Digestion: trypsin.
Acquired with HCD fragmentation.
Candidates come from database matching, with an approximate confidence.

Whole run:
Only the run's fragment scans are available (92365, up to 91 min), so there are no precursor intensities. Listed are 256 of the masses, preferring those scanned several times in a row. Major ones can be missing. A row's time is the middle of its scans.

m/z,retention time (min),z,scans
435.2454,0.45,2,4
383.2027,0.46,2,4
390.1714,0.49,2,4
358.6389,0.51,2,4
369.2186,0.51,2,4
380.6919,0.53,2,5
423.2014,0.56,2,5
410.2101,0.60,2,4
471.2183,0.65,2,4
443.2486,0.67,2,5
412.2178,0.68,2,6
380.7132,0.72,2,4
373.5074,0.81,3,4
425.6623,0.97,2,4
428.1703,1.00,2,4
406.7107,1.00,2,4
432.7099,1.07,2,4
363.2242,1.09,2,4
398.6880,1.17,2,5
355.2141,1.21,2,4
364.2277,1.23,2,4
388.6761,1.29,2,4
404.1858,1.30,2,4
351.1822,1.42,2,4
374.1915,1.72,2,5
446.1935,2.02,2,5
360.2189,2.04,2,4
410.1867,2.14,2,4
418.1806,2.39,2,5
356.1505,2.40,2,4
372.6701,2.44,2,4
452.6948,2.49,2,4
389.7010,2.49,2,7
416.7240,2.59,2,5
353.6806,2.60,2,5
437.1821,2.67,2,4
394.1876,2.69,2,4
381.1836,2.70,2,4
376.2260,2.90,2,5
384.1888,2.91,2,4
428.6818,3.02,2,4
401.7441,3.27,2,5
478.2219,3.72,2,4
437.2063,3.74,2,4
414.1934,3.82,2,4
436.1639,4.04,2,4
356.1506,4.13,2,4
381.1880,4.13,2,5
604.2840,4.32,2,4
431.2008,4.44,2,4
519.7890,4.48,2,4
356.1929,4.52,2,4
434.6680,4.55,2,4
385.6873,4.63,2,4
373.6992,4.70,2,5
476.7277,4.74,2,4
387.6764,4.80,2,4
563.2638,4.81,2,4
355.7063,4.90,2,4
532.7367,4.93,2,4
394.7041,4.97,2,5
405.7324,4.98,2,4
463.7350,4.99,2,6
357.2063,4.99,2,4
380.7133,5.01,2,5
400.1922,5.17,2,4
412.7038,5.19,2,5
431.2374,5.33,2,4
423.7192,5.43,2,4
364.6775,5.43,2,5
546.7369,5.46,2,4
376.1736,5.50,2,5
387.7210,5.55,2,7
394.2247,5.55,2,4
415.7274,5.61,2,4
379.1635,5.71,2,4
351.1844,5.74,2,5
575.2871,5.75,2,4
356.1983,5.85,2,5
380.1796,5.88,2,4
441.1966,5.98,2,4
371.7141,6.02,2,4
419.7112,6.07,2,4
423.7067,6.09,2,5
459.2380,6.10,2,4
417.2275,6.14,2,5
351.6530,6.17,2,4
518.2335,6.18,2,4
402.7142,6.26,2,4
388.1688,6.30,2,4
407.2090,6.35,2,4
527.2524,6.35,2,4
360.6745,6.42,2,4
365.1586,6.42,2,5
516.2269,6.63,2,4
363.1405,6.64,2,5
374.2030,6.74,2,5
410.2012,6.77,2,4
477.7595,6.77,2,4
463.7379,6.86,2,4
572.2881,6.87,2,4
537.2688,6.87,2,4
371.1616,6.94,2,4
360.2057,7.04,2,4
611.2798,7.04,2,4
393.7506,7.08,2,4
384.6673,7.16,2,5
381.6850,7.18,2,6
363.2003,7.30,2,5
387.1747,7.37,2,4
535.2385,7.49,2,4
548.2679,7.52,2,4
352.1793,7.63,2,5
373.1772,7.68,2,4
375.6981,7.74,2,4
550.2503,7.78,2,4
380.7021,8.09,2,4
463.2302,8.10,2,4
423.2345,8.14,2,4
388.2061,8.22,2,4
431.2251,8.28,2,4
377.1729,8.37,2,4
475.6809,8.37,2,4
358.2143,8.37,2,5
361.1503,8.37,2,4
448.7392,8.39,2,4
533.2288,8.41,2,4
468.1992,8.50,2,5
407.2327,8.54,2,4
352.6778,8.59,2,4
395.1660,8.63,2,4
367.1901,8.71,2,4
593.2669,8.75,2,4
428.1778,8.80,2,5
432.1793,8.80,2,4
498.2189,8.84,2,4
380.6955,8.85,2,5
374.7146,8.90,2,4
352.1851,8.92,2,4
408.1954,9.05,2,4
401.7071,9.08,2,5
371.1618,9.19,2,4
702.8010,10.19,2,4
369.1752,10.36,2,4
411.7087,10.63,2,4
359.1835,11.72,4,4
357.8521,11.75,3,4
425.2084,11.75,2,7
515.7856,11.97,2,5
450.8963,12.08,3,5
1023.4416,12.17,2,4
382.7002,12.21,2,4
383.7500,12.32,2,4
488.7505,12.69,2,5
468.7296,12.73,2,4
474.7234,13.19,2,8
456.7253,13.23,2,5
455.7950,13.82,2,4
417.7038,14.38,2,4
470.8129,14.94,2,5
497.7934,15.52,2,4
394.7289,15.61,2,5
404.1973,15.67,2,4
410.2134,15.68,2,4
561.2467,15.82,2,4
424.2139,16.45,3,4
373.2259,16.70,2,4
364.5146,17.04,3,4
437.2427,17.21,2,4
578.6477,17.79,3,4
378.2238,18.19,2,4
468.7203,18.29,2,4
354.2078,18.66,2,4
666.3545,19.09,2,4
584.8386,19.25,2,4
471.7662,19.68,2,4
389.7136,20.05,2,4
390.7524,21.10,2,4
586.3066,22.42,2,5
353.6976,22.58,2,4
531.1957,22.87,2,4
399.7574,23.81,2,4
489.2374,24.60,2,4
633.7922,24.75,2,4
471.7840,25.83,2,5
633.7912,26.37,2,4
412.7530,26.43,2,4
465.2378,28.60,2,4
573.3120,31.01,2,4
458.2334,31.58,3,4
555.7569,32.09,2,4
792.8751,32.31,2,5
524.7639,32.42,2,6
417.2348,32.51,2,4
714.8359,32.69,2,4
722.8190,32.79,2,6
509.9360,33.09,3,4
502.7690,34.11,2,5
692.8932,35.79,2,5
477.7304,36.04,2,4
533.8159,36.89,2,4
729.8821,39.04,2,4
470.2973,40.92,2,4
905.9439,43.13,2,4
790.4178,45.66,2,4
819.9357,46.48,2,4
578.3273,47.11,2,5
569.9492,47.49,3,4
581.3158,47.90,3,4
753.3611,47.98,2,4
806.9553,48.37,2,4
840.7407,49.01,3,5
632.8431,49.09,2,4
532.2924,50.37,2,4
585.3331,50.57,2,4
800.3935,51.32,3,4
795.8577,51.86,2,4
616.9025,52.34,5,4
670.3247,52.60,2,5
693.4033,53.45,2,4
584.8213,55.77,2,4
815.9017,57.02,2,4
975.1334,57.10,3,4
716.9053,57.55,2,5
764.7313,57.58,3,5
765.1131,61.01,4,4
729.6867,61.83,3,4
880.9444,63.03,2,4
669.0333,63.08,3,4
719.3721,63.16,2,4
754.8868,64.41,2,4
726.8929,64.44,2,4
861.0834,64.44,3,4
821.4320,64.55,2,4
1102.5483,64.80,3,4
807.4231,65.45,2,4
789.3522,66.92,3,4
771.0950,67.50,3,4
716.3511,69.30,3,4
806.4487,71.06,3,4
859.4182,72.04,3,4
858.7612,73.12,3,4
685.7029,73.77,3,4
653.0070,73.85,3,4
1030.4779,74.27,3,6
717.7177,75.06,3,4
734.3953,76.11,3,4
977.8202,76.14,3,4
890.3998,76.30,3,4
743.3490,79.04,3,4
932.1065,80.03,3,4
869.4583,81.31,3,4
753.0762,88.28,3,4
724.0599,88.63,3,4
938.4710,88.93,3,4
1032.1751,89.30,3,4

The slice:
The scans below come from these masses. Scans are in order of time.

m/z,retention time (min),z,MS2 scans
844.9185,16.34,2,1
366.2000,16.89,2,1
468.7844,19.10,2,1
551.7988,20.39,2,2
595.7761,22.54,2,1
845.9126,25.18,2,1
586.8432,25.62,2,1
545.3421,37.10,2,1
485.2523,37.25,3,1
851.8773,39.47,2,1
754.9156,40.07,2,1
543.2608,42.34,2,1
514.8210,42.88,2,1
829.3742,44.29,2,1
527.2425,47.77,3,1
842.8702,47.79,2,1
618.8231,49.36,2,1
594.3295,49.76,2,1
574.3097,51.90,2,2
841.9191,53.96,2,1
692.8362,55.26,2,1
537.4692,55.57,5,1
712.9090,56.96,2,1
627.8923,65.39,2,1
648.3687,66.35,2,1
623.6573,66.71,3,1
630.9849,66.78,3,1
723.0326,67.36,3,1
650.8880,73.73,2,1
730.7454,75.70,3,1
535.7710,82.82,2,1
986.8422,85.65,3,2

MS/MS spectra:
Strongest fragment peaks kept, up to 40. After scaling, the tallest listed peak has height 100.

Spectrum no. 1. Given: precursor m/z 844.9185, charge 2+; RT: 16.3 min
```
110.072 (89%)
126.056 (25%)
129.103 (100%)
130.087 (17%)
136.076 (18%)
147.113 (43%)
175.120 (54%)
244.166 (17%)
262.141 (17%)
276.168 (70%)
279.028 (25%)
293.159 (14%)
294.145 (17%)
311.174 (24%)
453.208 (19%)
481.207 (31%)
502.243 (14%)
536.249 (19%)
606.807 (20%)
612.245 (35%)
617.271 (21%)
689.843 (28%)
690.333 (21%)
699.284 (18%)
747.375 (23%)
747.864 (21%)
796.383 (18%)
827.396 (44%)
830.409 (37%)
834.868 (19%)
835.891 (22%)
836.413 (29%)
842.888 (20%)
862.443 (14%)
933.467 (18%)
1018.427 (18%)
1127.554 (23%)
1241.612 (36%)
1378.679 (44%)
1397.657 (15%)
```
Peak annotations: 175.12 -> y1 +R; 276.17 -> y2 +T; 862.44 -> y7; 933.47 -> y8 +A; 1127.55 -> y10 +GH; 1241.61 -> y11 +N; 1378.68 -> y12 +H; 689.84 -> y12^2; 311.17 -> b3 +NPV; 827.40 -> b8; 293.16 -> b3-H2O; 294.15 -> b3-NH3; 836.41 -> parent-NH3^2; 110.07 -> immonium H
Candidates:
1. NPVHNGHALLMNDTR | 99%

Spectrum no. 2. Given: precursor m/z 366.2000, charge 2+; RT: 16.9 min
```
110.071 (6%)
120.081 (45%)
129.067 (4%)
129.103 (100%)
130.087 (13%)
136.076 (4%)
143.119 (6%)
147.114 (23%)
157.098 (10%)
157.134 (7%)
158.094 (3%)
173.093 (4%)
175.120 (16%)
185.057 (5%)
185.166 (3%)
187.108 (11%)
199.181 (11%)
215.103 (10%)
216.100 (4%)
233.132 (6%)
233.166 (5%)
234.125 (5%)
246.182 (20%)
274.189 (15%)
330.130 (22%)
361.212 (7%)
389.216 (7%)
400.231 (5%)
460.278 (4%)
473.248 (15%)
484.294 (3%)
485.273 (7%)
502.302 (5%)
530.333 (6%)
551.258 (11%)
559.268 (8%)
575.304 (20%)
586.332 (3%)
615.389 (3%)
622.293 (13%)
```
Peak annotations: 147.11 -> y1 +K; 246.18 -> y2 +V; 361.21 -> y3 +D; 460.28 -> y4 +V; 575.30 -> y5 +D; 157.10 -> b2 +GV; 130.09 -> y1-NH3; 129.10 -> a2; 187.11 -> int. VD-CO; 215.10 -> int. VD; 330.13 -> int. DVD
Candidates:
1. GVDVDVK | 98%

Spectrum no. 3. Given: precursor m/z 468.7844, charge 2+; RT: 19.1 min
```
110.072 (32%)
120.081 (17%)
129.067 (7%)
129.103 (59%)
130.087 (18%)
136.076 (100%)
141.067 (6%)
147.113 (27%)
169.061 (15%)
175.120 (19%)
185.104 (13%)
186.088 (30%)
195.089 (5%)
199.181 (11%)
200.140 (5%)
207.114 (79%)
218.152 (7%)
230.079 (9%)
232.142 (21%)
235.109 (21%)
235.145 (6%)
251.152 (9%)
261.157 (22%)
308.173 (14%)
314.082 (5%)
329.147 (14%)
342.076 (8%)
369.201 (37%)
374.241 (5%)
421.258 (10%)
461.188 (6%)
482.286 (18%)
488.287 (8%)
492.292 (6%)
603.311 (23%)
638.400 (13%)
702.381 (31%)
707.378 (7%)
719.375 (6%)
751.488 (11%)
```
Peak annotations: 147.11 -> y1 +K; 218.15 -> y2 +A; 638.40 -> y6; 751.49 -> y7 +L; 186.09 -> b2 +GQ; 129.10 -> y1-H2O; 130.09 -> y1-NH3; 200.14 -> y2-H2O; 169.06 -> b2-NH3; 308.17 -> int. LGH; 421.26 -> int. LGHL; 110.07 -> immonium H
Candidates:
1. GQLGHLLAK | 99%
Probable co-eluting peptide: AYVDNLNK (2+), giving 235.11 -> b2; 261.16 -> y2; 374.24 -> y3; 488.29 -> y4; 603.31 -> y5; 702.38 -> y6

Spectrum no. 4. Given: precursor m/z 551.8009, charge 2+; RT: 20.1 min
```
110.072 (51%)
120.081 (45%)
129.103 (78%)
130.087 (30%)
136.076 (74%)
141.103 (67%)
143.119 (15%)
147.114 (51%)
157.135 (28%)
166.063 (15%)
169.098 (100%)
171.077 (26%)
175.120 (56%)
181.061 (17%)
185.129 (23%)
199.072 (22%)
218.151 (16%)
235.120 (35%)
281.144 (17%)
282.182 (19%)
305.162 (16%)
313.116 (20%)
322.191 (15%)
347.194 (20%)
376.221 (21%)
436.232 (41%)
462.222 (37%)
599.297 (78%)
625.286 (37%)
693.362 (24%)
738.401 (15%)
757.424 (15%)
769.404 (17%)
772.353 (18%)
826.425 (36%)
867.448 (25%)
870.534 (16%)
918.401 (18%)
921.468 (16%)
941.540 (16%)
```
Peak annotations: 147.11 -> y1 +K; 218.15 -> y2 +A; 376.22 -> y4 +SA; 693.36 -> y7 +AM[+15.9949]V; 169.10 -> b2 +PA; 282.18 -> b3 +L; 129.10 -> y1-H2O; 130.09 -> y1-NH3; 757.42 -> y8-CH4SO; 941.54 -> y10-CH4SO; 867.45 -> b9-H2O; 141.10 -> a2
Candidates:
1. PALQAM[+15.9949]VSAAK | 98%

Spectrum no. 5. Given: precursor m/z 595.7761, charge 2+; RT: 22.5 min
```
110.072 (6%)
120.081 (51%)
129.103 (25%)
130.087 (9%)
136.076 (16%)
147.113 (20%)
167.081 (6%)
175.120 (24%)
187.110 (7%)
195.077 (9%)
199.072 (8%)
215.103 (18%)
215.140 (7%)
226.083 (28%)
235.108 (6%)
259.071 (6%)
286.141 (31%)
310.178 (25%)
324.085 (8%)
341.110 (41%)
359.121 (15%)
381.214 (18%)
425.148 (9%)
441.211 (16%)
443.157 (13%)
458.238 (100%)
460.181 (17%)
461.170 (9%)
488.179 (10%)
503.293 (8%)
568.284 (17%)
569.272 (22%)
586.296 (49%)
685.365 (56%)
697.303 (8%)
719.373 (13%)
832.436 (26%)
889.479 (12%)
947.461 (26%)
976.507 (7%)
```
Peak annotations: 175.12 -> y1 +R; 458.24 -> y4 +PGE; 586.30 -> y5 +Q; 685.37 -> y6 +V; 832.44 -> y7 +F; 947.46 -> y8 +D; 359.12 -> b3 +END; 441.21 -> y4-NH3; 568.28 -> y5-H2O; 569.27 -> y5-NH3; 226.08 -> b2-H2O; 341.11 -> b3-H2O; 488.18 -> b4-H2O; 120.08 -> immonium F
Candidates:
1. ENDFVQPGER | 99%

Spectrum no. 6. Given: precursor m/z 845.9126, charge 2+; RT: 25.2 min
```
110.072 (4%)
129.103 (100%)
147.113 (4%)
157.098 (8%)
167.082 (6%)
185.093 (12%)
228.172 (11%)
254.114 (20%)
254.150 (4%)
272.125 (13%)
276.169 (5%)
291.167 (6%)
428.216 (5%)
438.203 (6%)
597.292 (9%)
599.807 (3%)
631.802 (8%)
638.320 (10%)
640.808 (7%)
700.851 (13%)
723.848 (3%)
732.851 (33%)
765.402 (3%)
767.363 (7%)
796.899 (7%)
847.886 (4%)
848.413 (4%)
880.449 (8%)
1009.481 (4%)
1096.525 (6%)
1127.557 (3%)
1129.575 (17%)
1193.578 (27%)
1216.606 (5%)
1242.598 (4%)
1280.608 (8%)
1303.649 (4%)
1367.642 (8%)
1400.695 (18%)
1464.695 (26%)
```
Peak annotations: 276.17 -> y2 +TR; 1127.56 -> y10; 1242.60 -> y11 +N[+0.9840]; 110.07 -> immonium H
Candidates:
1. NPVHN[+0.9840]GHALLMNDTR with an M+1 precursor | 40%

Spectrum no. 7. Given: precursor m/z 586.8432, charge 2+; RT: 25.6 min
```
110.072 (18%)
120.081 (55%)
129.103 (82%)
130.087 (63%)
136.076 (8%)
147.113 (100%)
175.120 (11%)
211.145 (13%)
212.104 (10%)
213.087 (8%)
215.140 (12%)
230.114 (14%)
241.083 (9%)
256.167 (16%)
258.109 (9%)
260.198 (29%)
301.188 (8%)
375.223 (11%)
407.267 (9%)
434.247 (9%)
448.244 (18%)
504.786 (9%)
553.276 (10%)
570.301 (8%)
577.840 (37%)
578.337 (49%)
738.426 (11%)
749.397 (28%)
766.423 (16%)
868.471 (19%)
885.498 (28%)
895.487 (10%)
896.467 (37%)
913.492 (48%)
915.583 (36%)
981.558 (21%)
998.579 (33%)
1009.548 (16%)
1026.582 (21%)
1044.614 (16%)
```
Peak annotations: 147.11 -> y1 +K; 260.20 -> y2 +L; 407.27 -> y3 +F; 915.58 -> y8; 258.11 -> b2 +QE; 570.30 -> b5 +GVR; 766.42 -> b7 +PV; 913.49 -> b8 +F; 1026.58 -> b9 +L; 129.10 -> y1-H2O; 130.09 -> y1-NH3; 241.08 -> b2-NH3; 553.28 -> b5-NH3; 749.40 -> b7-NH3; 895.49 -> b8-H2O; 896.47 -> b8-NH3; 448.24 -> b8-H2O^2; 1009.55 -> b9-NH3; 504.79 -> b9-H2O^2; 230.11 -> a2; 738.43 -> a7; 885.50 -> a8; 998.58 -> a9; 577.84 -> parent-H2O^2; 578.34 -> parent-NH3^2; 120.08 -> immonium F
Candidates:
1. QEGVRPVFLK | 99%

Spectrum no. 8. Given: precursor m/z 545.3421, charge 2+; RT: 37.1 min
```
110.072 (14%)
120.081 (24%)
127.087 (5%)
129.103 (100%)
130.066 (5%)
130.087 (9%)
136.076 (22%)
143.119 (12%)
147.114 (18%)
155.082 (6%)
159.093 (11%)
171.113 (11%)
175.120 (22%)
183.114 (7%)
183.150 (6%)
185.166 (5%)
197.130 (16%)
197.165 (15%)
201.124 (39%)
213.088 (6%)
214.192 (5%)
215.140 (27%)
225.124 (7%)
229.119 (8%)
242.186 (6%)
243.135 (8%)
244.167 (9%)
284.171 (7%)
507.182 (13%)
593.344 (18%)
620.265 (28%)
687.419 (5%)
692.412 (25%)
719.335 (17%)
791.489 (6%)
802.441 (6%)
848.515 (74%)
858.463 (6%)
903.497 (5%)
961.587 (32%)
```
Peak annotations: 175.12 -> y1 +R; 593.34 -> y5; 692.41 -> y6 +V; 791.49 -> y7 +V; 961.59 -> y9 +IG; 242.19 -> b2 +KI; 214.19 -> a2; 120.08 -> immonium F
Candidates:
1. KIGVVGLFTR | 95%

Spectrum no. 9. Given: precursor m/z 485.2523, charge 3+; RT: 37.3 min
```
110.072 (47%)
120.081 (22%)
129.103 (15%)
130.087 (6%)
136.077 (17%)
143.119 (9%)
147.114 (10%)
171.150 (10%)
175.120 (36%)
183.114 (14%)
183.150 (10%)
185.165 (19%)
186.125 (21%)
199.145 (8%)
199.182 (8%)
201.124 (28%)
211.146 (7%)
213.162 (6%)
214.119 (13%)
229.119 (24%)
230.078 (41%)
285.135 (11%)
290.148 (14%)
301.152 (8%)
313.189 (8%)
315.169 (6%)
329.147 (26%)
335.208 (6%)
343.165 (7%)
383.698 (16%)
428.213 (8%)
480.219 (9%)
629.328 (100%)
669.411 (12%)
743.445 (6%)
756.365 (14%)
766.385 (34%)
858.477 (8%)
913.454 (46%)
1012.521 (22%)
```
Peak annotations: 175.12 -> y1 +R; 290.15 -> y2 +D; 629.33 -> y5 +PIE; 315.17 -> y5^2; 766.39 -> y6 +H; 383.70 -> y6^2; 913.45 -> y7 +F; 1012.52 -> y8 +V; 229.12 -> b2 +ID; 343.17 -> b3 +N; 201.12 -> a2; 171.15 -> int. VV-CO; 183.15 -> int. PI-CO; 186.13 -> int. NV-CO; 199.15 -> int. VV; 211.15 -> int. PI; 214.12 -> int. NV; 230.08 -> int. DN; 285.14 -> int. FH; 313.19 -> int. NVV; 329.15 -> int. DNV; 428.21 -> int. DNVV; 110.07 -> immonium H; 120.08 -> immonium F
Candidates:
1. IDNVVFHPIEDR | 99%

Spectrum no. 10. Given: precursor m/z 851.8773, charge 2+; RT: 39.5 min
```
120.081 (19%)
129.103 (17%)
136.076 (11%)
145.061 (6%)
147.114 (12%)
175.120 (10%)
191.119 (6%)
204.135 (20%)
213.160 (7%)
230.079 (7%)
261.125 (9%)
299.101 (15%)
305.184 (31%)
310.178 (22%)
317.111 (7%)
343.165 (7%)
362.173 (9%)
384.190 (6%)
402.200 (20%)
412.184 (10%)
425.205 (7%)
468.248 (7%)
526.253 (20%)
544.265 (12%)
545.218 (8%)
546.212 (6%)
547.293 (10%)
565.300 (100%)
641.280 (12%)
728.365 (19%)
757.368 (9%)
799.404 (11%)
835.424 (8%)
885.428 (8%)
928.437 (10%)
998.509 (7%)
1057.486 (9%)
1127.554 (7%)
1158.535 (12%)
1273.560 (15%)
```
Peak annotations: 147.11 -> y1 +K; 204.14 -> y2 +G; 305.18 -> y3 +T; 468.25 -> y4 +Y; 565.30 -> y5 +P; 728.37 -> y6 +Y; 799.40 -> y7 +A; 928.44 -> y8 +E; 1057.49 -> y9 +E; 1158.54 -> y10 +T; 1273.56 -> y11 +D; 317.11 -> b4; 545.22 -> b6 +LD; 129.10 -> y1-H2O; 547.29 -> y5-H2O; 299.10 -> b4-H2O; 412.18 -> b5-H2O; 230.08 -> int. N[+0.9840]GG; 261.13 -> int. YP; 343.17 -> int. N[+0.9840]GGL; 362.17 -> int. PYT; 136.08 -> immonium Y
Candidates:
1. SN[+0.9840]GGLDTEEAYPYTGK | 95%

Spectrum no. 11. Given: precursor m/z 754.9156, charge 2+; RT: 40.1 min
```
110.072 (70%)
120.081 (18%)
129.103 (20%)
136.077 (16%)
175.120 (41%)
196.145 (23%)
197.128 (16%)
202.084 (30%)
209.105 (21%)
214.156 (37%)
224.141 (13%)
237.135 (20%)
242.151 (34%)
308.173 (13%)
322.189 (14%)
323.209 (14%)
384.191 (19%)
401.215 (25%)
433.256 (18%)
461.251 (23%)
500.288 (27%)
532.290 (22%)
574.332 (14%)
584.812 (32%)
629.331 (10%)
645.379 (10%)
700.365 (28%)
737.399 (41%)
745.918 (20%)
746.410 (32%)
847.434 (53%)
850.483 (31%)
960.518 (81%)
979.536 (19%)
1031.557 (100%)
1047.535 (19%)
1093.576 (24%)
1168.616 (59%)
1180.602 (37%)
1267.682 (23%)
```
Peak annotations: 175.12 -> y1 +R; 401.22 -> y3 +PE; 500.29 -> y4 +V; 629.33 -> y5 +E; 700.37 -> y6 +A; 847.43 -> y7 +F; 960.52 -> y8 +L; 1031.56 -> y9 +A; 1168.62 -> y10 +H; 584.81 -> y10^2; 1267.68 -> y11 +V; 242.15 -> b2 +QI; 384.19 -> y3-NH3; 224.14 -> b2-H2O; 323.21 -> b3-H2O; 461.25 -> b4-NH3; 532.29 -> b5-NH3; 645.38 -> b6-NH3; 214.16 -> a2; 745.92 -> parent-H2O^2; 746.41 -> parent-NH3^2; 197.13 -> int. VP; 209.11 -> int. HA; 237.14 -> int. VH; 308.17 -> int. VHA; 322.19 -> int. HAL; 110.07 -> immonium H; 120.08 -> immonium F
Candidates:
1. QIVHALFAEVPER | 99%

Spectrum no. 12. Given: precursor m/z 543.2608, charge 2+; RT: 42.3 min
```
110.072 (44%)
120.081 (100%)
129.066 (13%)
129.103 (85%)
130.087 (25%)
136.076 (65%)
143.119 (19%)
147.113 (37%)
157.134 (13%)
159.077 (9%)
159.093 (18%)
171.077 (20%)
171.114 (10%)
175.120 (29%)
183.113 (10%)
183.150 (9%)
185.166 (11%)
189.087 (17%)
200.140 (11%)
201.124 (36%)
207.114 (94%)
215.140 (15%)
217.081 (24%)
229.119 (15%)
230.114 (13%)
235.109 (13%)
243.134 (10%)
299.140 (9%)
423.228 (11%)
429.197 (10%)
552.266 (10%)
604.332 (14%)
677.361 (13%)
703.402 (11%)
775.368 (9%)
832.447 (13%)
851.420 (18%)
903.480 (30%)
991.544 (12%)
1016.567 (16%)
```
Peak annotations: 147.11 -> y1 +K; 423.23 -> y3 +FE; 552.27 -> y4 +E; 851.42 -> y7 +DAI; 235.11 -> b2 +SF; 129.10 -> y1-H2O; 130.09 -> y1-NH3; 207.11 -> a2; 429.20 -> int. DAIE; 120.08 -> immonium F
Candidates:
1. SFDAIEFEK | 99%

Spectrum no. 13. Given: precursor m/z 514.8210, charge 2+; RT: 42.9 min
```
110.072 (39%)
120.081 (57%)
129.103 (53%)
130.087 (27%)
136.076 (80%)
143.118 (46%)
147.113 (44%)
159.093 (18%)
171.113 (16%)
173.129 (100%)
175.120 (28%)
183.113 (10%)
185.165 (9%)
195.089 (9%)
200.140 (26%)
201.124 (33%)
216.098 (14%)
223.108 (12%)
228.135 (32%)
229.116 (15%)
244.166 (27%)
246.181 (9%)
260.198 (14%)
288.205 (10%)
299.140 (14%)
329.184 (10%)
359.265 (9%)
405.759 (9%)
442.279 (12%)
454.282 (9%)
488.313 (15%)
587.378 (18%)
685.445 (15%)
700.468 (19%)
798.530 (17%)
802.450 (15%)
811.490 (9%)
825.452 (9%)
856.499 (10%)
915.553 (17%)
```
Peak annotations: 147.11 -> y1 +K; 260.20 -> y2 +L; 359.27 -> y3 +V; 488.31 -> y4 +E; 587.38 -> y5 +V; 700.47 -> y6 +L; 915.55 -> y8 +SQ; 201.12 -> b2 +LS; 329.18 -> b3 +Q; 129.10 -> y1-H2O; 130.09 -> y1-NH3; 811.49 -> y7-NH3; 405.76 -> y7-H2O^2; 183.11 -> b2-H2O; 173.13 -> a2
Candidates:
1. LSQLVEVLK | 95%

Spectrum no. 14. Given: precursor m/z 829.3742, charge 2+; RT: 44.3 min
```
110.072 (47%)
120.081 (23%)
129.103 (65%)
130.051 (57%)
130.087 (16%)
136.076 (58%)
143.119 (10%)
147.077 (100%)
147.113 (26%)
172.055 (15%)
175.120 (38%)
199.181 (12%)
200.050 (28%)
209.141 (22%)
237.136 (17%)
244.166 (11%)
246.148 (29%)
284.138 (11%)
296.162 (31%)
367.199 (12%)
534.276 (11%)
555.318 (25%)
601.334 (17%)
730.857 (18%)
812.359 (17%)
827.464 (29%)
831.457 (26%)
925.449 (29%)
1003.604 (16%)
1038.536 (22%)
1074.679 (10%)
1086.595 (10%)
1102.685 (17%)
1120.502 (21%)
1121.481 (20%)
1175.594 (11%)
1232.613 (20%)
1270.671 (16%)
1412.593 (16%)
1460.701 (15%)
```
Peak annotations: 147.08 -> y1 +Q; 246.15 -> y2 +V; 1120.50 -> b9; 1412.59 -> b11 +YE; 130.05 -> y1-NH3; 136.08 -> immonium Y
Candidates:
1. KYPWATEEDYEVQ | 90%

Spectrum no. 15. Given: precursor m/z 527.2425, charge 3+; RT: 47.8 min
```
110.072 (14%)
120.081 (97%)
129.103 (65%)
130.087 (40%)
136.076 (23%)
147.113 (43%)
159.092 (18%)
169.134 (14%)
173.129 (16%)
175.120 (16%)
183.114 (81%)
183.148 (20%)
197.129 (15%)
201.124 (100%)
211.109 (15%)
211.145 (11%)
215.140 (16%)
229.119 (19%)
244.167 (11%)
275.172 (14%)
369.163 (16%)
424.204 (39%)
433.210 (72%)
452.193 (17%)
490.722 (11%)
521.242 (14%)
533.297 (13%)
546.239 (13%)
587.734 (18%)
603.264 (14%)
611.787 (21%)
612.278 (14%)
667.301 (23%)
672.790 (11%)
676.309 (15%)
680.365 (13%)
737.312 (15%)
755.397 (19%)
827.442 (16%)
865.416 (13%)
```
Peak annotations: nothing assigned
Candidates: not identified

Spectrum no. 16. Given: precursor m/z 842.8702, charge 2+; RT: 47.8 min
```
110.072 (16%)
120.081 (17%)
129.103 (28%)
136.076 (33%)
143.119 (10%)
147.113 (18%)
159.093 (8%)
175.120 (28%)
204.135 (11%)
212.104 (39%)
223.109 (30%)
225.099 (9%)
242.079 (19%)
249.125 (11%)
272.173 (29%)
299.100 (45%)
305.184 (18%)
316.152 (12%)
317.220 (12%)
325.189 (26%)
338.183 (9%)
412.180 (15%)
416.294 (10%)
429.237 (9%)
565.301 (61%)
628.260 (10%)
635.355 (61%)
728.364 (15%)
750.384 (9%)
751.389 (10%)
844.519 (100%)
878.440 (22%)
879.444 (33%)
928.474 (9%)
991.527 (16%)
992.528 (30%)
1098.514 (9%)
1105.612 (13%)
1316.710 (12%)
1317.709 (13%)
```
Compared with scan 10, the neutral mass is about 18.01 Da lighter. Recurring here: scan 10's y1, y2, y3, y5 and y6. Shifted by that mass: scan 10's b4 to 299.10.
Peak annotations: 147.11 -> y1 +K; 204.14 -> y2 +G; 305.18 -> y3 +T; 565.30 -> y5 +PY; 728.36 -> y6 +Y; 242.08 -> b3 +SN[-17.0265]G; 299.10 -> b4 +G; 412.18 -> b5 +L; 628.26 -> b7 +DT; 129.10 -> y1-H2O; 136.08 -> immonium Y
Candidates:
1. SN[-17.0265]GGLDTEEAYPYTGK | 70%

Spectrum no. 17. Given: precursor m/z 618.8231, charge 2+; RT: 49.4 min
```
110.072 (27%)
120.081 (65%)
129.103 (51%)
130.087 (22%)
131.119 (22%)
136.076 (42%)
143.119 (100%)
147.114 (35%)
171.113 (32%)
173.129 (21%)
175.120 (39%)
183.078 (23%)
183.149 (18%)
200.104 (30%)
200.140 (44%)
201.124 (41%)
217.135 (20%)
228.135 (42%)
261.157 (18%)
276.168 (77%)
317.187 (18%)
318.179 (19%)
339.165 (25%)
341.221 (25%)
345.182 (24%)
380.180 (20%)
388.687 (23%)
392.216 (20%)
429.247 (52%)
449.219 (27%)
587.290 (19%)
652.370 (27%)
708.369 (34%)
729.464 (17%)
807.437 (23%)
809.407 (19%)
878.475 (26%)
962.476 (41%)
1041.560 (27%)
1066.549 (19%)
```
Peak annotations: 147.11 -> y1 +K; 261.16 -> y2 +N; 318.18 -> y3 +G; 449.22 -> y4 +M; 809.41 -> y7 +NFV; 1066.55 -> y10 +GSL; 171.11 -> b2 +GI; 228.14 -> b3 +G; 129.10 -> y1-H2O; 130.09 -> y1-NH3; 143.12 -> a2; 200.14 -> a3; 120.08 -> immonium F
Candidates:
1. GIGSLNFVMGNK | 98%

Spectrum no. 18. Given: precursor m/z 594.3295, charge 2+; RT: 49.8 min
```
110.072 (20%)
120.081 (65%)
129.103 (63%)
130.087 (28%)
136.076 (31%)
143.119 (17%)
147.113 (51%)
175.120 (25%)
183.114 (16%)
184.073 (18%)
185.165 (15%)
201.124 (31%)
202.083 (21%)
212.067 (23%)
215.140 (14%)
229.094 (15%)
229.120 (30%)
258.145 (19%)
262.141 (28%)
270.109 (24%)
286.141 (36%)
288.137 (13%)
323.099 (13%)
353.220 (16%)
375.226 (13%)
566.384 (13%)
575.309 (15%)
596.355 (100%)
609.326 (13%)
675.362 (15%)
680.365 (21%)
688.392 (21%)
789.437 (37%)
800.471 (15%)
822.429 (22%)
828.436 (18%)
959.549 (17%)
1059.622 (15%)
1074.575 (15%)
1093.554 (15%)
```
Peak annotations: 147.11 -> y1 +K; 575.31 -> y5; 688.39 -> y6 +I; 789.44 -> y7 +T; 959.55 -> y9 +GL; 1074.58 -> y10 +D; 229.12 -> b2 +LD; 286.14 -> b3 +G; 129.10 -> y1-H2O; 130.09 -> y1-NH3; 201.12 -> a2; 258.15 -> a3
Candidates:
1. LDGLTIDEAIK | 99%

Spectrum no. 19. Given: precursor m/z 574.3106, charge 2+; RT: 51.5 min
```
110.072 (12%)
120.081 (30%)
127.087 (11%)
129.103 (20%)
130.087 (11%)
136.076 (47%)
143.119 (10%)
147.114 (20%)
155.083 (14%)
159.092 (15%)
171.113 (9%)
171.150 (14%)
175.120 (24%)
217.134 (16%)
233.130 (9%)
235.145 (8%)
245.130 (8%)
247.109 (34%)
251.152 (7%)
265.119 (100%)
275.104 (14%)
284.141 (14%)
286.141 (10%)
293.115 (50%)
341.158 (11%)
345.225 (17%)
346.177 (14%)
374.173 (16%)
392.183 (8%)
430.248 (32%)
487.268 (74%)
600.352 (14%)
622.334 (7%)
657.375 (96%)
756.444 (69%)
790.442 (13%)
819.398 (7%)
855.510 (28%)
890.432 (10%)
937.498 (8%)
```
Peak annotations: 147.11 -> y1 +K; 430.25 -> y3 +PW; 487.27 -> y4 +G; 600.35 -> y5 +I; 657.38 -> y6 +G; 756.44 -> y7 +V; 855.51 -> y8 +V; 293.12 -> b2 +EY; 392.18 -> b3 +V; 129.10 -> y1-H2O; 130.09 -> y1-NH3; 275.10 -> b2-H2O; 374.17 -> b3-H2O; 265.12 -> a2; 127.09 -> int. GP-CO; 143.12 -> int. GI-CO; 155.08 -> int. GP; 171.11 -> int. GI; 284.14 -> int. PW; 136.08 -> immonium Y; 159.09 -> immonium W
Candidates:
1. EYVVGIGPWK | 99%

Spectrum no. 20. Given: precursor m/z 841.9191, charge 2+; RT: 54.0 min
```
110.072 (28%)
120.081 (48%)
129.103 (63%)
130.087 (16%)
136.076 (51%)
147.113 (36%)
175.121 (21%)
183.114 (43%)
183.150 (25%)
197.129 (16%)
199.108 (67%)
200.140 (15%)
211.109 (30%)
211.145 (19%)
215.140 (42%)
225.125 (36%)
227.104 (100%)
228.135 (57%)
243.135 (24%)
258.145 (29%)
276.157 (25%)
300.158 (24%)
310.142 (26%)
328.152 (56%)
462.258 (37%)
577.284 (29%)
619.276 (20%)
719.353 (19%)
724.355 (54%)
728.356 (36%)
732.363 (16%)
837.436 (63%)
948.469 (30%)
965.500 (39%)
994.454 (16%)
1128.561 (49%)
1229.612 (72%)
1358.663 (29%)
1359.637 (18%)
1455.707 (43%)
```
Peak annotations: 147.11 -> y1 +K; 276.16 -> y2 +E; 462.26 -> y4 +SV; 577.28 -> y5 +D; 724.36 -> y6 +F; 837.44 -> y7 +L; 965.50 -> y8 +Q; 1128.56 -> y9 +Y; 1229.61 -> y10 +T; 1358.66 -> y11 +E; 1455.71 -> y12 +P; 728.36 -> y12^2; 228.14 -> b2 +LN; 129.10 -> y1-H2O; 130.09 -> y1-NH3; 258.15 -> y2-H2O; 948.47 -> y8-NH3; 719.35 -> y12-H2O^2; 211.11 -> b2-NH3; 200.14 -> a2; 199.11 -> int. PE-CO; 227.10 -> int. PE; 310.14 -> int. PET-H2O; 328.15 -> int. PET; 619.28 -> int. PETYQ; 732.36 -> int. PETYQL; 120.08 -> immonium F; 136.08 -> immonium Y
Candidates:
1. LNPETYQLFDSVEK | 99%

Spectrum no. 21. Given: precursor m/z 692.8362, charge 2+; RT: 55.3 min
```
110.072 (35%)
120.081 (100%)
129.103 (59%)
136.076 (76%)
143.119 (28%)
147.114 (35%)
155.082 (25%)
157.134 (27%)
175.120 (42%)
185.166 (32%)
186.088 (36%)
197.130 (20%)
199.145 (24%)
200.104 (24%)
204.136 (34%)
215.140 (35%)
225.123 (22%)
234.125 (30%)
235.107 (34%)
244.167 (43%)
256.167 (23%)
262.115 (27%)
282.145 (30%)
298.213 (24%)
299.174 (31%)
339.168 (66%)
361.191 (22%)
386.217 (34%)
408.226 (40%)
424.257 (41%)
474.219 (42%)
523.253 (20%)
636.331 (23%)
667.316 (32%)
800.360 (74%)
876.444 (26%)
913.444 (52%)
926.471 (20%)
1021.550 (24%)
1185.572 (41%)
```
Peak annotations: 175.12 -> y1 +R; 636.33 -> y5; 1185.57 -> y10; 200.10 -> b2 +AQ; 120.08 -> immonium F
Candidates:
1. AQSFDTVGWFAR | 35%

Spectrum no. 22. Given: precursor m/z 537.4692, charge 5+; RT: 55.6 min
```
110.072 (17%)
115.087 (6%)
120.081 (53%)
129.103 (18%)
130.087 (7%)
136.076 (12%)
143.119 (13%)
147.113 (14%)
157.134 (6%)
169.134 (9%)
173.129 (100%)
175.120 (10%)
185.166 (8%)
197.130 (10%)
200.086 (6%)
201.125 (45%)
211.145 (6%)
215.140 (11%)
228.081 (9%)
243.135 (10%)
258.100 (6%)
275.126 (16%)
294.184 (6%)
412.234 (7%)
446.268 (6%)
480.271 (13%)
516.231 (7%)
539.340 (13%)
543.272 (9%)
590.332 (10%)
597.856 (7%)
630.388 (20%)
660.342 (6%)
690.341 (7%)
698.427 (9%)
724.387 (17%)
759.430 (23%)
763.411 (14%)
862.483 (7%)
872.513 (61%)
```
Peak annotations: 147.11 -> y1 +K; 412.23 -> y4 +GHA; 543.27 -> y5 +M; 690.34 -> y6 +F; 275.13 -> b2 +HH; 516.23 -> b5 +PGS; 129.10 -> y1-H2O; 130.09 -> y1-NH3; 201.13 -> y2-NH3; 110.07 -> immonium H; 120.08 -> immonium F
Candidates:
1. HHPGSIEAAAIMEHILAGSAFMGHAK | 60%

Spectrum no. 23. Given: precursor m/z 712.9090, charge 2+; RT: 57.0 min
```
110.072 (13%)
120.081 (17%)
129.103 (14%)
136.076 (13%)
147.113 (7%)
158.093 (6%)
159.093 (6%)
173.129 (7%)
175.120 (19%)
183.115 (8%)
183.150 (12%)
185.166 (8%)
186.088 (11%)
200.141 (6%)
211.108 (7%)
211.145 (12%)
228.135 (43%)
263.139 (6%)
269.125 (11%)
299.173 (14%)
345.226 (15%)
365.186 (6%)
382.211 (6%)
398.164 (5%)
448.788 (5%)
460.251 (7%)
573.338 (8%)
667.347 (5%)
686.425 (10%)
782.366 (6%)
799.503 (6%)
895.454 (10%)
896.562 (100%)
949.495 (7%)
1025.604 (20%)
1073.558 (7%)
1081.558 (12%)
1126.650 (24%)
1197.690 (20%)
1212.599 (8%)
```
Peak annotations: 175.12 -> y1 +R; 345.23 -> y3 +AV; 460.25 -> y4 +D; 573.34 -> y5 +L; 686.43 -> y6 +L; 799.50 -> y7 +L; 896.56 -> y8 +P; 448.79 -> y8^2; 1025.60 -> y9 +E; 1126.65 -> y10 +T; 1197.69 -> y11 +A; 228.14 -> b2 +IN; 299.17 -> b3 +A; 158.09 -> y1-NH3; 211.11 -> b2-NH3; 382.21 -> b4-H2O; 200.14 -> a2; 183.15 -> int. PL-CO; 186.09 -> int. NA; 211.15 -> int. PL
Candidates:
1. INATEPLLLDAVR | 99%

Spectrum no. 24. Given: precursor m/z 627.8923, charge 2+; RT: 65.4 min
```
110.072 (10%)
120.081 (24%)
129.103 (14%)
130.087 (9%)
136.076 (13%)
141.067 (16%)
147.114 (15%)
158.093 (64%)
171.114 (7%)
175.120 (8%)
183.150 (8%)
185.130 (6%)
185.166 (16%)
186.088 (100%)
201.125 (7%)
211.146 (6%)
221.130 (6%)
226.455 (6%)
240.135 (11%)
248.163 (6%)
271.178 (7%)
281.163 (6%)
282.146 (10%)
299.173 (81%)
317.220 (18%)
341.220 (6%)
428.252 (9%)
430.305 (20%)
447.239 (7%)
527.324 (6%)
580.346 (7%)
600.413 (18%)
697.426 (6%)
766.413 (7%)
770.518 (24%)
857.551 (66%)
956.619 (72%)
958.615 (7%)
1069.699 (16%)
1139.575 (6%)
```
Peak annotations: 147.11 -> y1 +K; 317.22 -> y3 +GI; 430.31 -> y4 +L; 600.41 -> y6 +GL; 770.52 -> y8 +GL; 857.55 -> y9 +S; 956.62 -> y10 +V; 1069.70 -> y11 +I; 186.09 -> b2 +NA; 299.17 -> b3 +I; 129.10 -> y1-H2O; 130.09 -> y1-NH3; 281.16 -> b3-H2O; 282.15 -> b3-NH3; 158.09 -> a2; 271.18 -> a3; 171.11 -> int. GL; 185.13 -> int. AI; 341.22 -> int. GLGL
Candidates:
1. NAIVSGLGLLGIK | 99%

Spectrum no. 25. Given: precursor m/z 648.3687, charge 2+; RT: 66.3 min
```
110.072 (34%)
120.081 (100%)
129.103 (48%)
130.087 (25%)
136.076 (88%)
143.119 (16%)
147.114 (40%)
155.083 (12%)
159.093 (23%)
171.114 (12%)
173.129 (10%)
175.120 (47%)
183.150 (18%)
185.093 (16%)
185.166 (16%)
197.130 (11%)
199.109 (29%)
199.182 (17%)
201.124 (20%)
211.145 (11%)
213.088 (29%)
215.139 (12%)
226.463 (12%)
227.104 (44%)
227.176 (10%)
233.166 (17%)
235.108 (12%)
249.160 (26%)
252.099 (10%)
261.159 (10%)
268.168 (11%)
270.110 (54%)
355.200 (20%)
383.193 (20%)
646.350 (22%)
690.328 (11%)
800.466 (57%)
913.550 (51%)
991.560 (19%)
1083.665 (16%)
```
Peak annotations: 175.12 -> y1 +R; 800.47 -> y7; 913.55 -> y8 +I; 1083.67 -> y10 +GL; 213.09 -> b2 +DP; 270.11 -> b3 +G; 383.19 -> b4 +L; 252.10 -> b3-H2O; 185.09 -> a2; 355.20 -> a4; 268.17 -> int. PGL
Candidates:
1. DPGLIGNLLVER | 90%

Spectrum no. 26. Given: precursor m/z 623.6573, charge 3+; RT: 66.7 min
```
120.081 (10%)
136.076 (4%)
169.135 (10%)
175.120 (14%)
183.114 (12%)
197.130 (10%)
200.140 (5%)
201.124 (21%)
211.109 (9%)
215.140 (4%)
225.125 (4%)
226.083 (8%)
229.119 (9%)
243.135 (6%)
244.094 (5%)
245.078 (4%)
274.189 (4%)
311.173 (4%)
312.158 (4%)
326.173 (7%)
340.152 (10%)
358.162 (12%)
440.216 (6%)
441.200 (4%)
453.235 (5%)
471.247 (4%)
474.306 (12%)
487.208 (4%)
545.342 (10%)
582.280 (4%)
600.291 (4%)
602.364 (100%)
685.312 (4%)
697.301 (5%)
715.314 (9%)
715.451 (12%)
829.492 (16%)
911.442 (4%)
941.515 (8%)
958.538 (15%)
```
Peak annotations: 175.12 -> y1 +R; 274.19 -> y2 +V; 474.31 -> y4 +SL; 545.34 -> y5 +A; 602.36 -> y6 +G; 715.45 -> y7 +I; 829.49 -> y8 +N; 958.54 -> y9 +E; 229.12 -> b2 +EV; 358.16 -> b3 +E; 471.25 -> b4 +L; 600.29 -> b5 +E; 715.31 -> b6 +D; 911.44 -> b8 +PV; 941.52 -> y9-NH3; 211.11 -> b2-H2O; 340.15 -> b3-H2O; 453.24 -> b4-H2O; 582.28 -> b5-H2O; 697.30 -> b6-H2O; 201.12 -> a2; 169.14 -> int. PV-CO; 197.13 -> int. PV; 215.14 -> int. EL-CO; 225.13 -> int. EL-H2O; 226.08 -> int. EN-H2O; 243.14 -> int. EL; 244.09 -> int. EN; 245.08 -> int. ED; 312.16 -> int. DPV; 326.17 -> int. PVE; 440.22 -> int. PVEN; 441.20 -> int. EDPV; 487.21 -> int. ELED
Candidates:
1. EVELEDPVENIGASLVR | 99%

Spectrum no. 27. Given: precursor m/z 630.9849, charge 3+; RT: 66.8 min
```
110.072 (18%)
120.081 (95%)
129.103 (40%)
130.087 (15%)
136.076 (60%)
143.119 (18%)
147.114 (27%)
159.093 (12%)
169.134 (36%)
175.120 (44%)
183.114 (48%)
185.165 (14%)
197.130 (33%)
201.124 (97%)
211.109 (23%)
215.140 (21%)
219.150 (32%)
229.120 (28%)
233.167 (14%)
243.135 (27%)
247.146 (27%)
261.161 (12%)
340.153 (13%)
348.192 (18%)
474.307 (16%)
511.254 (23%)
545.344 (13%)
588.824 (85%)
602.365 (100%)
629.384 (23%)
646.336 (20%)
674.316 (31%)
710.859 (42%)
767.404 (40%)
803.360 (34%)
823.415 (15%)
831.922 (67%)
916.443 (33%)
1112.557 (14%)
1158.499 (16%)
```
Against scan 26, the neutral mass is about 21.98 Da heavier. The peaks in common include scan 26's b2, y1, y4, y5 and y6.
Peak annotations: 175.12 -> y1 +R; 474.31 -> y4 +SLV; 545.34 -> y5 +A; 602.37 -> y6 +G; 646.34 -> y12^2; 710.86 -> y13^2 +E; 767.40 -> y14^2 +L; 831.92 -> y15^2 +E; 229.12 -> b2 +EV; 823.42 -> y15-NH3^2; 211.11 -> b2-H2O; 340.15 -> b3-H2O; 1158.50 -> b10-H2O; 201.12 -> a2
Candidates:
1. EVELEDPVENIGASLVR plus a sodium ion in place of a proton (+21.982 Da), site not determined | 90%

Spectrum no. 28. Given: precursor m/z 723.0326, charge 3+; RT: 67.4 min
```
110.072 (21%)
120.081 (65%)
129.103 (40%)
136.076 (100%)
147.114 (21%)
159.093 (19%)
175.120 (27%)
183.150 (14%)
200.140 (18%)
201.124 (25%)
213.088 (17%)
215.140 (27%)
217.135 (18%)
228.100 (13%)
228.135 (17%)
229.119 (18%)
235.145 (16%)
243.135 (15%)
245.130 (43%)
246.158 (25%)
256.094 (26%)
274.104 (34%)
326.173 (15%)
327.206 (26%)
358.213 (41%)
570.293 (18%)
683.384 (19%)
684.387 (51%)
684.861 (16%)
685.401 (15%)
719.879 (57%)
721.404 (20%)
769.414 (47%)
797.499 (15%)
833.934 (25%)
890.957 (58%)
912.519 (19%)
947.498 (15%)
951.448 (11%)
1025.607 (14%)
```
Peak annotations: 175.12 -> y1 +R; 246.16 -> y2 +A; 719.88 -> y13^2; 769.41 -> y14^2 +V; 833.93 -> y15^2 +E; 890.96 -> y16^2 +N; 947.50 -> y17^2 +L; 274.10 -> b3 +DGT; 256.09 -> b3-H2O; 200.14 -> int. LN-CO; 201.12 -> int. EV-CO; 215.14 -> int. TL; 228.14 -> int. LN; 229.12 -> int. EV; 120.08 -> immonium F; 136.08 -> immonium Y
Candidates:
1. DGTLNEVAGLYAGLDRFEAR | 90%

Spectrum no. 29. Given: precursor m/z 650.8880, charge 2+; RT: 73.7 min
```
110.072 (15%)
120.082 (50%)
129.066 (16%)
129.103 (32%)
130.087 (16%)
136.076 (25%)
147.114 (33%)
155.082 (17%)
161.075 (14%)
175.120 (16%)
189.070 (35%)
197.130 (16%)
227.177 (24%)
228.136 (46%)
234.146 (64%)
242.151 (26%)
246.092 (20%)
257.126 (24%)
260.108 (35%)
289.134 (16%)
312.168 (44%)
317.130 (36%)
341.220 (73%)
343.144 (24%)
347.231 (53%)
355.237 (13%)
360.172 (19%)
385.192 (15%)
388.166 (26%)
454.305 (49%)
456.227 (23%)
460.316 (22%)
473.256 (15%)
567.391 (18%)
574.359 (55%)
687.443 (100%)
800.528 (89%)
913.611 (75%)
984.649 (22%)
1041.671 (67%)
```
Peak annotations: 147.11 -> y1 +K; 234.15 -> y2 +S; 347.23 -> y3 +L; 460.32 -> y4 +I; 574.36 -> y5 +N; 687.44 -> y6 +L; 800.53 -> y7 +L; 913.61 -> y8 +L; 984.65 -> y9 +A; 1041.67 -> y10 +G; 129.07 -> b2 +AG; 260.11 -> b3 +M; 317.13 -> b4 +G; 388.17 -> b5 +A; 129.10 -> y1-H2O; 130.09 -> y1-NH3; 289.13 -> a4; 360.17 -> a5; 161.08 -> int. GM-CO; 189.07 -> int. GM; 227.18 -> int. LL; 228.14 -> int. LN; 242.15 -> int. GAL; 246.09 -> int. GMG; 341.22 -> int. LLN; 355.24 -> int. GALL; 454.31 -> int. LLLN
Candidates:
1. AGMGALLLNILSK | 99%

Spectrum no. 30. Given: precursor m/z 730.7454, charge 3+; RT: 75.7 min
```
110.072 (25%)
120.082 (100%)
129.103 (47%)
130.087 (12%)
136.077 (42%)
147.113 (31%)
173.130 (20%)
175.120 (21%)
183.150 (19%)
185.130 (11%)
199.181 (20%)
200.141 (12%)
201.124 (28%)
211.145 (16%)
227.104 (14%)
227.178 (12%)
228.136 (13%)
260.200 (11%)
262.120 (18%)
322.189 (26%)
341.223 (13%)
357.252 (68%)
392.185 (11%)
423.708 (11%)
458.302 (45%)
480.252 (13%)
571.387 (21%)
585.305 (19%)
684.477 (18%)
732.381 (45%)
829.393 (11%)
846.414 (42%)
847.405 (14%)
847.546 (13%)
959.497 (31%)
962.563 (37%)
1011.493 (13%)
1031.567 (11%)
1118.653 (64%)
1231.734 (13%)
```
Peak annotations: 147.11 -> y1 +K; 260.20 -> y2 +L; 357.25 -> y3 +P; 458.30 -> y4 +T; 571.39 -> y5 +I; 684.48 -> y6 +I; 847.55 -> y7 +Y; 962.56 -> y8 +D; 1118.65 -> y10 +GV; 1231.73 -> y11 +L; 585.31 -> b5; 732.38 -> b6 +F; 846.41 -> b7 +N; 423.71 -> b7^2; 959.50 -> b8 +L; 480.25 -> b8^2; 129.10 -> y1-H2O; 130.09 -> y1-NH3; 829.39 -> b7-NH3; 183.15 -> int. PL-CO; 199.18 -> int. LL-CO; 200.14 -> int. NL-CO; 211.15 -> int. PL; 227.18 -> int. LL; 228.14 -> int. NL; 262.12 -> int. FN; 341.22 -> int. NLL; 392.19 -> int. DYI; 120.08 -> immonium F; 136.08 -> immonium Y
Candidates:
1. NKQDVFNLLGVDYIITPLK | 99%

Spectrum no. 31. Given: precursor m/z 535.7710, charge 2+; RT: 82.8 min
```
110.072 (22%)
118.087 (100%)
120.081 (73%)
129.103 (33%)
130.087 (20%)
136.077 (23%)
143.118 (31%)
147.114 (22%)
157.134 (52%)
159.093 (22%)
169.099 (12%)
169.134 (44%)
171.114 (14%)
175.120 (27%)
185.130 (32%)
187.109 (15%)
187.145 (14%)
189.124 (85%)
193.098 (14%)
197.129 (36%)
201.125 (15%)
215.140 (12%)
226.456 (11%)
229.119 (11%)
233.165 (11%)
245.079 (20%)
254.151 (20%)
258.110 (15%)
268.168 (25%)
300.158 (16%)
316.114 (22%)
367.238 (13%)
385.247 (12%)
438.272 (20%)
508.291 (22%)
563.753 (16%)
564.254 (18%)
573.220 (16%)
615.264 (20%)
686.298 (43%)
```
Peak annotations: 118.09 -> y1 +V; 189.12 -> y2 +A; 385.25 -> y4 +PV; 185.13 -> b2 +AL; 300.16 -> b3 +D; 615.26 -> b6 +EAD; 686.30 -> b7 +A; 171.11 -> y2-H2O; 367.24 -> y4-H2O; 157.13 -> a2; 258.11 -> int. ADA; 268.17 -> int. APV; 316.11 -> int. DEA
Candidates:
1. ALDEADAPVAV | 99%

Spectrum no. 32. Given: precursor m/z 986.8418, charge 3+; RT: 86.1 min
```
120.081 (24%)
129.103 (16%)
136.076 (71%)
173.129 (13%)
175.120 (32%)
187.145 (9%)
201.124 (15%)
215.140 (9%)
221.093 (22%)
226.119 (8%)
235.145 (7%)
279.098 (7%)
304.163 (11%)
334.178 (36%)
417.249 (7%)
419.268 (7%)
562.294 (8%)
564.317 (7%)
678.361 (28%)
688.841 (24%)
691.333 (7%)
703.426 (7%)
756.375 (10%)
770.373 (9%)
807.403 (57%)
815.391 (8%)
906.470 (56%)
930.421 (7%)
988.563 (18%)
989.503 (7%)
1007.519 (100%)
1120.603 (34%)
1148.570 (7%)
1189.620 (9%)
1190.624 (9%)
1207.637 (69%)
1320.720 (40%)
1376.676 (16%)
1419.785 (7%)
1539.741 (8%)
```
Peak annotations: 175.12 -> y1 +R; 304.16 -> y2 +E; 417.25 -> y3 +L; 564.32 -> y4 +F; 678.36 -> y5 +N; 807.40 -> y6 +E; 906.47 -> y7 +V; 1007.52 -> y8 +T; 1120.60 -> y9 +L; 1207.64 -> y10 +S; 1320.72 -> y11 +L; 1419.79 -> y12 +V; 221.09 -> b2 +YG; 334.18 -> b3 +L; 562.29 -> b5 +LD; 691.33 -> b6 +E; 1148.57 -> b10; 1376.68 -> b12 +LD; 688.84 -> b12^2; 1539.74 -> b13 +Y; 770.37 -> b13^2; 989.50 -> y8-H2O; 1189.62 -> y10-H2O; 173.13 -> int. LS-CO; 187.15 -> int. LT-CO; 201.12 -> int. LS; 215.14 -> int. LT; 279.10 -> int. DY; 120.08 -> immonium F; 136.08 -> immonium Y; 1190.62 -> y10-H2O iso1
Candidates:
1. YGLLDESQNKLDYVLSLTVENFLER | 99%

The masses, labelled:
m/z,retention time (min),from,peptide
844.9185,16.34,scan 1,NPVHNGHALLMNDTR
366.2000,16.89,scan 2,GVDVDVK
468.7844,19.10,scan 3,GQLGHLLAK
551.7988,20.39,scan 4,PALQAM[+15.9949]VSAAK
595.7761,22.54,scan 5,ENDFVQPGER
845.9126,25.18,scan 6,NPVHN[+0.9840]GHALLMNDTR with an M+1 precursor (only a guess)
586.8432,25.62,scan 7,QEGVRPVFLK
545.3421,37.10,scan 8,KIGVVGLFTR
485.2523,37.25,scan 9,IDNVVFHPIEDR
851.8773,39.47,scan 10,SN[+0.9840]GGLDTEEAYPYTGK
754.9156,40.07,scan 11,QIVHALFAEVPER
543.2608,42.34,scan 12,SFDAIEFEK
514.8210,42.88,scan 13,LSQLVEVLK
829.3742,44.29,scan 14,KYPWATEEDYEVQ
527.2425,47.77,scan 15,unknown
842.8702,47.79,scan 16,SN[-17.0265]GGLDTEEAYPYTGK (uncertain)
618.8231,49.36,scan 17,GIGSLNFVMGNK
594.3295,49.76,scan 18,LDGLTIDEAIK
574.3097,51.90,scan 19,EYVVGIGPWK
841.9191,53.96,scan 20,LNPETYQLFDSVEK
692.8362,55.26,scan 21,AQSFDTVGWFAR (only a guess)
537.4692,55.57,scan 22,HHPGSIEAAAIMEHILAGSAFMGHAK (uncertain)
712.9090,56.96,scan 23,INATEPLLLDAVR
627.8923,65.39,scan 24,NAIVSGLGLLGIK
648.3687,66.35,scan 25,DPGLIGNLLVER
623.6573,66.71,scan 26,EVELEDPVENIGASLVR
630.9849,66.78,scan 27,"EVELEDPVENIGASLVR, carrying a sodium ion in place of a proton (+21.982 Da) at an undetermined site"
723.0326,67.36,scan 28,DGTLNEVAGLYAGLDRFEAR
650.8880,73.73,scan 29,AGMGALLLNILSK
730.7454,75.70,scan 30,NKQDVFNLLGVDYIITPLK
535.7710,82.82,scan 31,ALDEADAPVAV
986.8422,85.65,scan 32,YGLLDESQNKLDYVLSLTVENFLER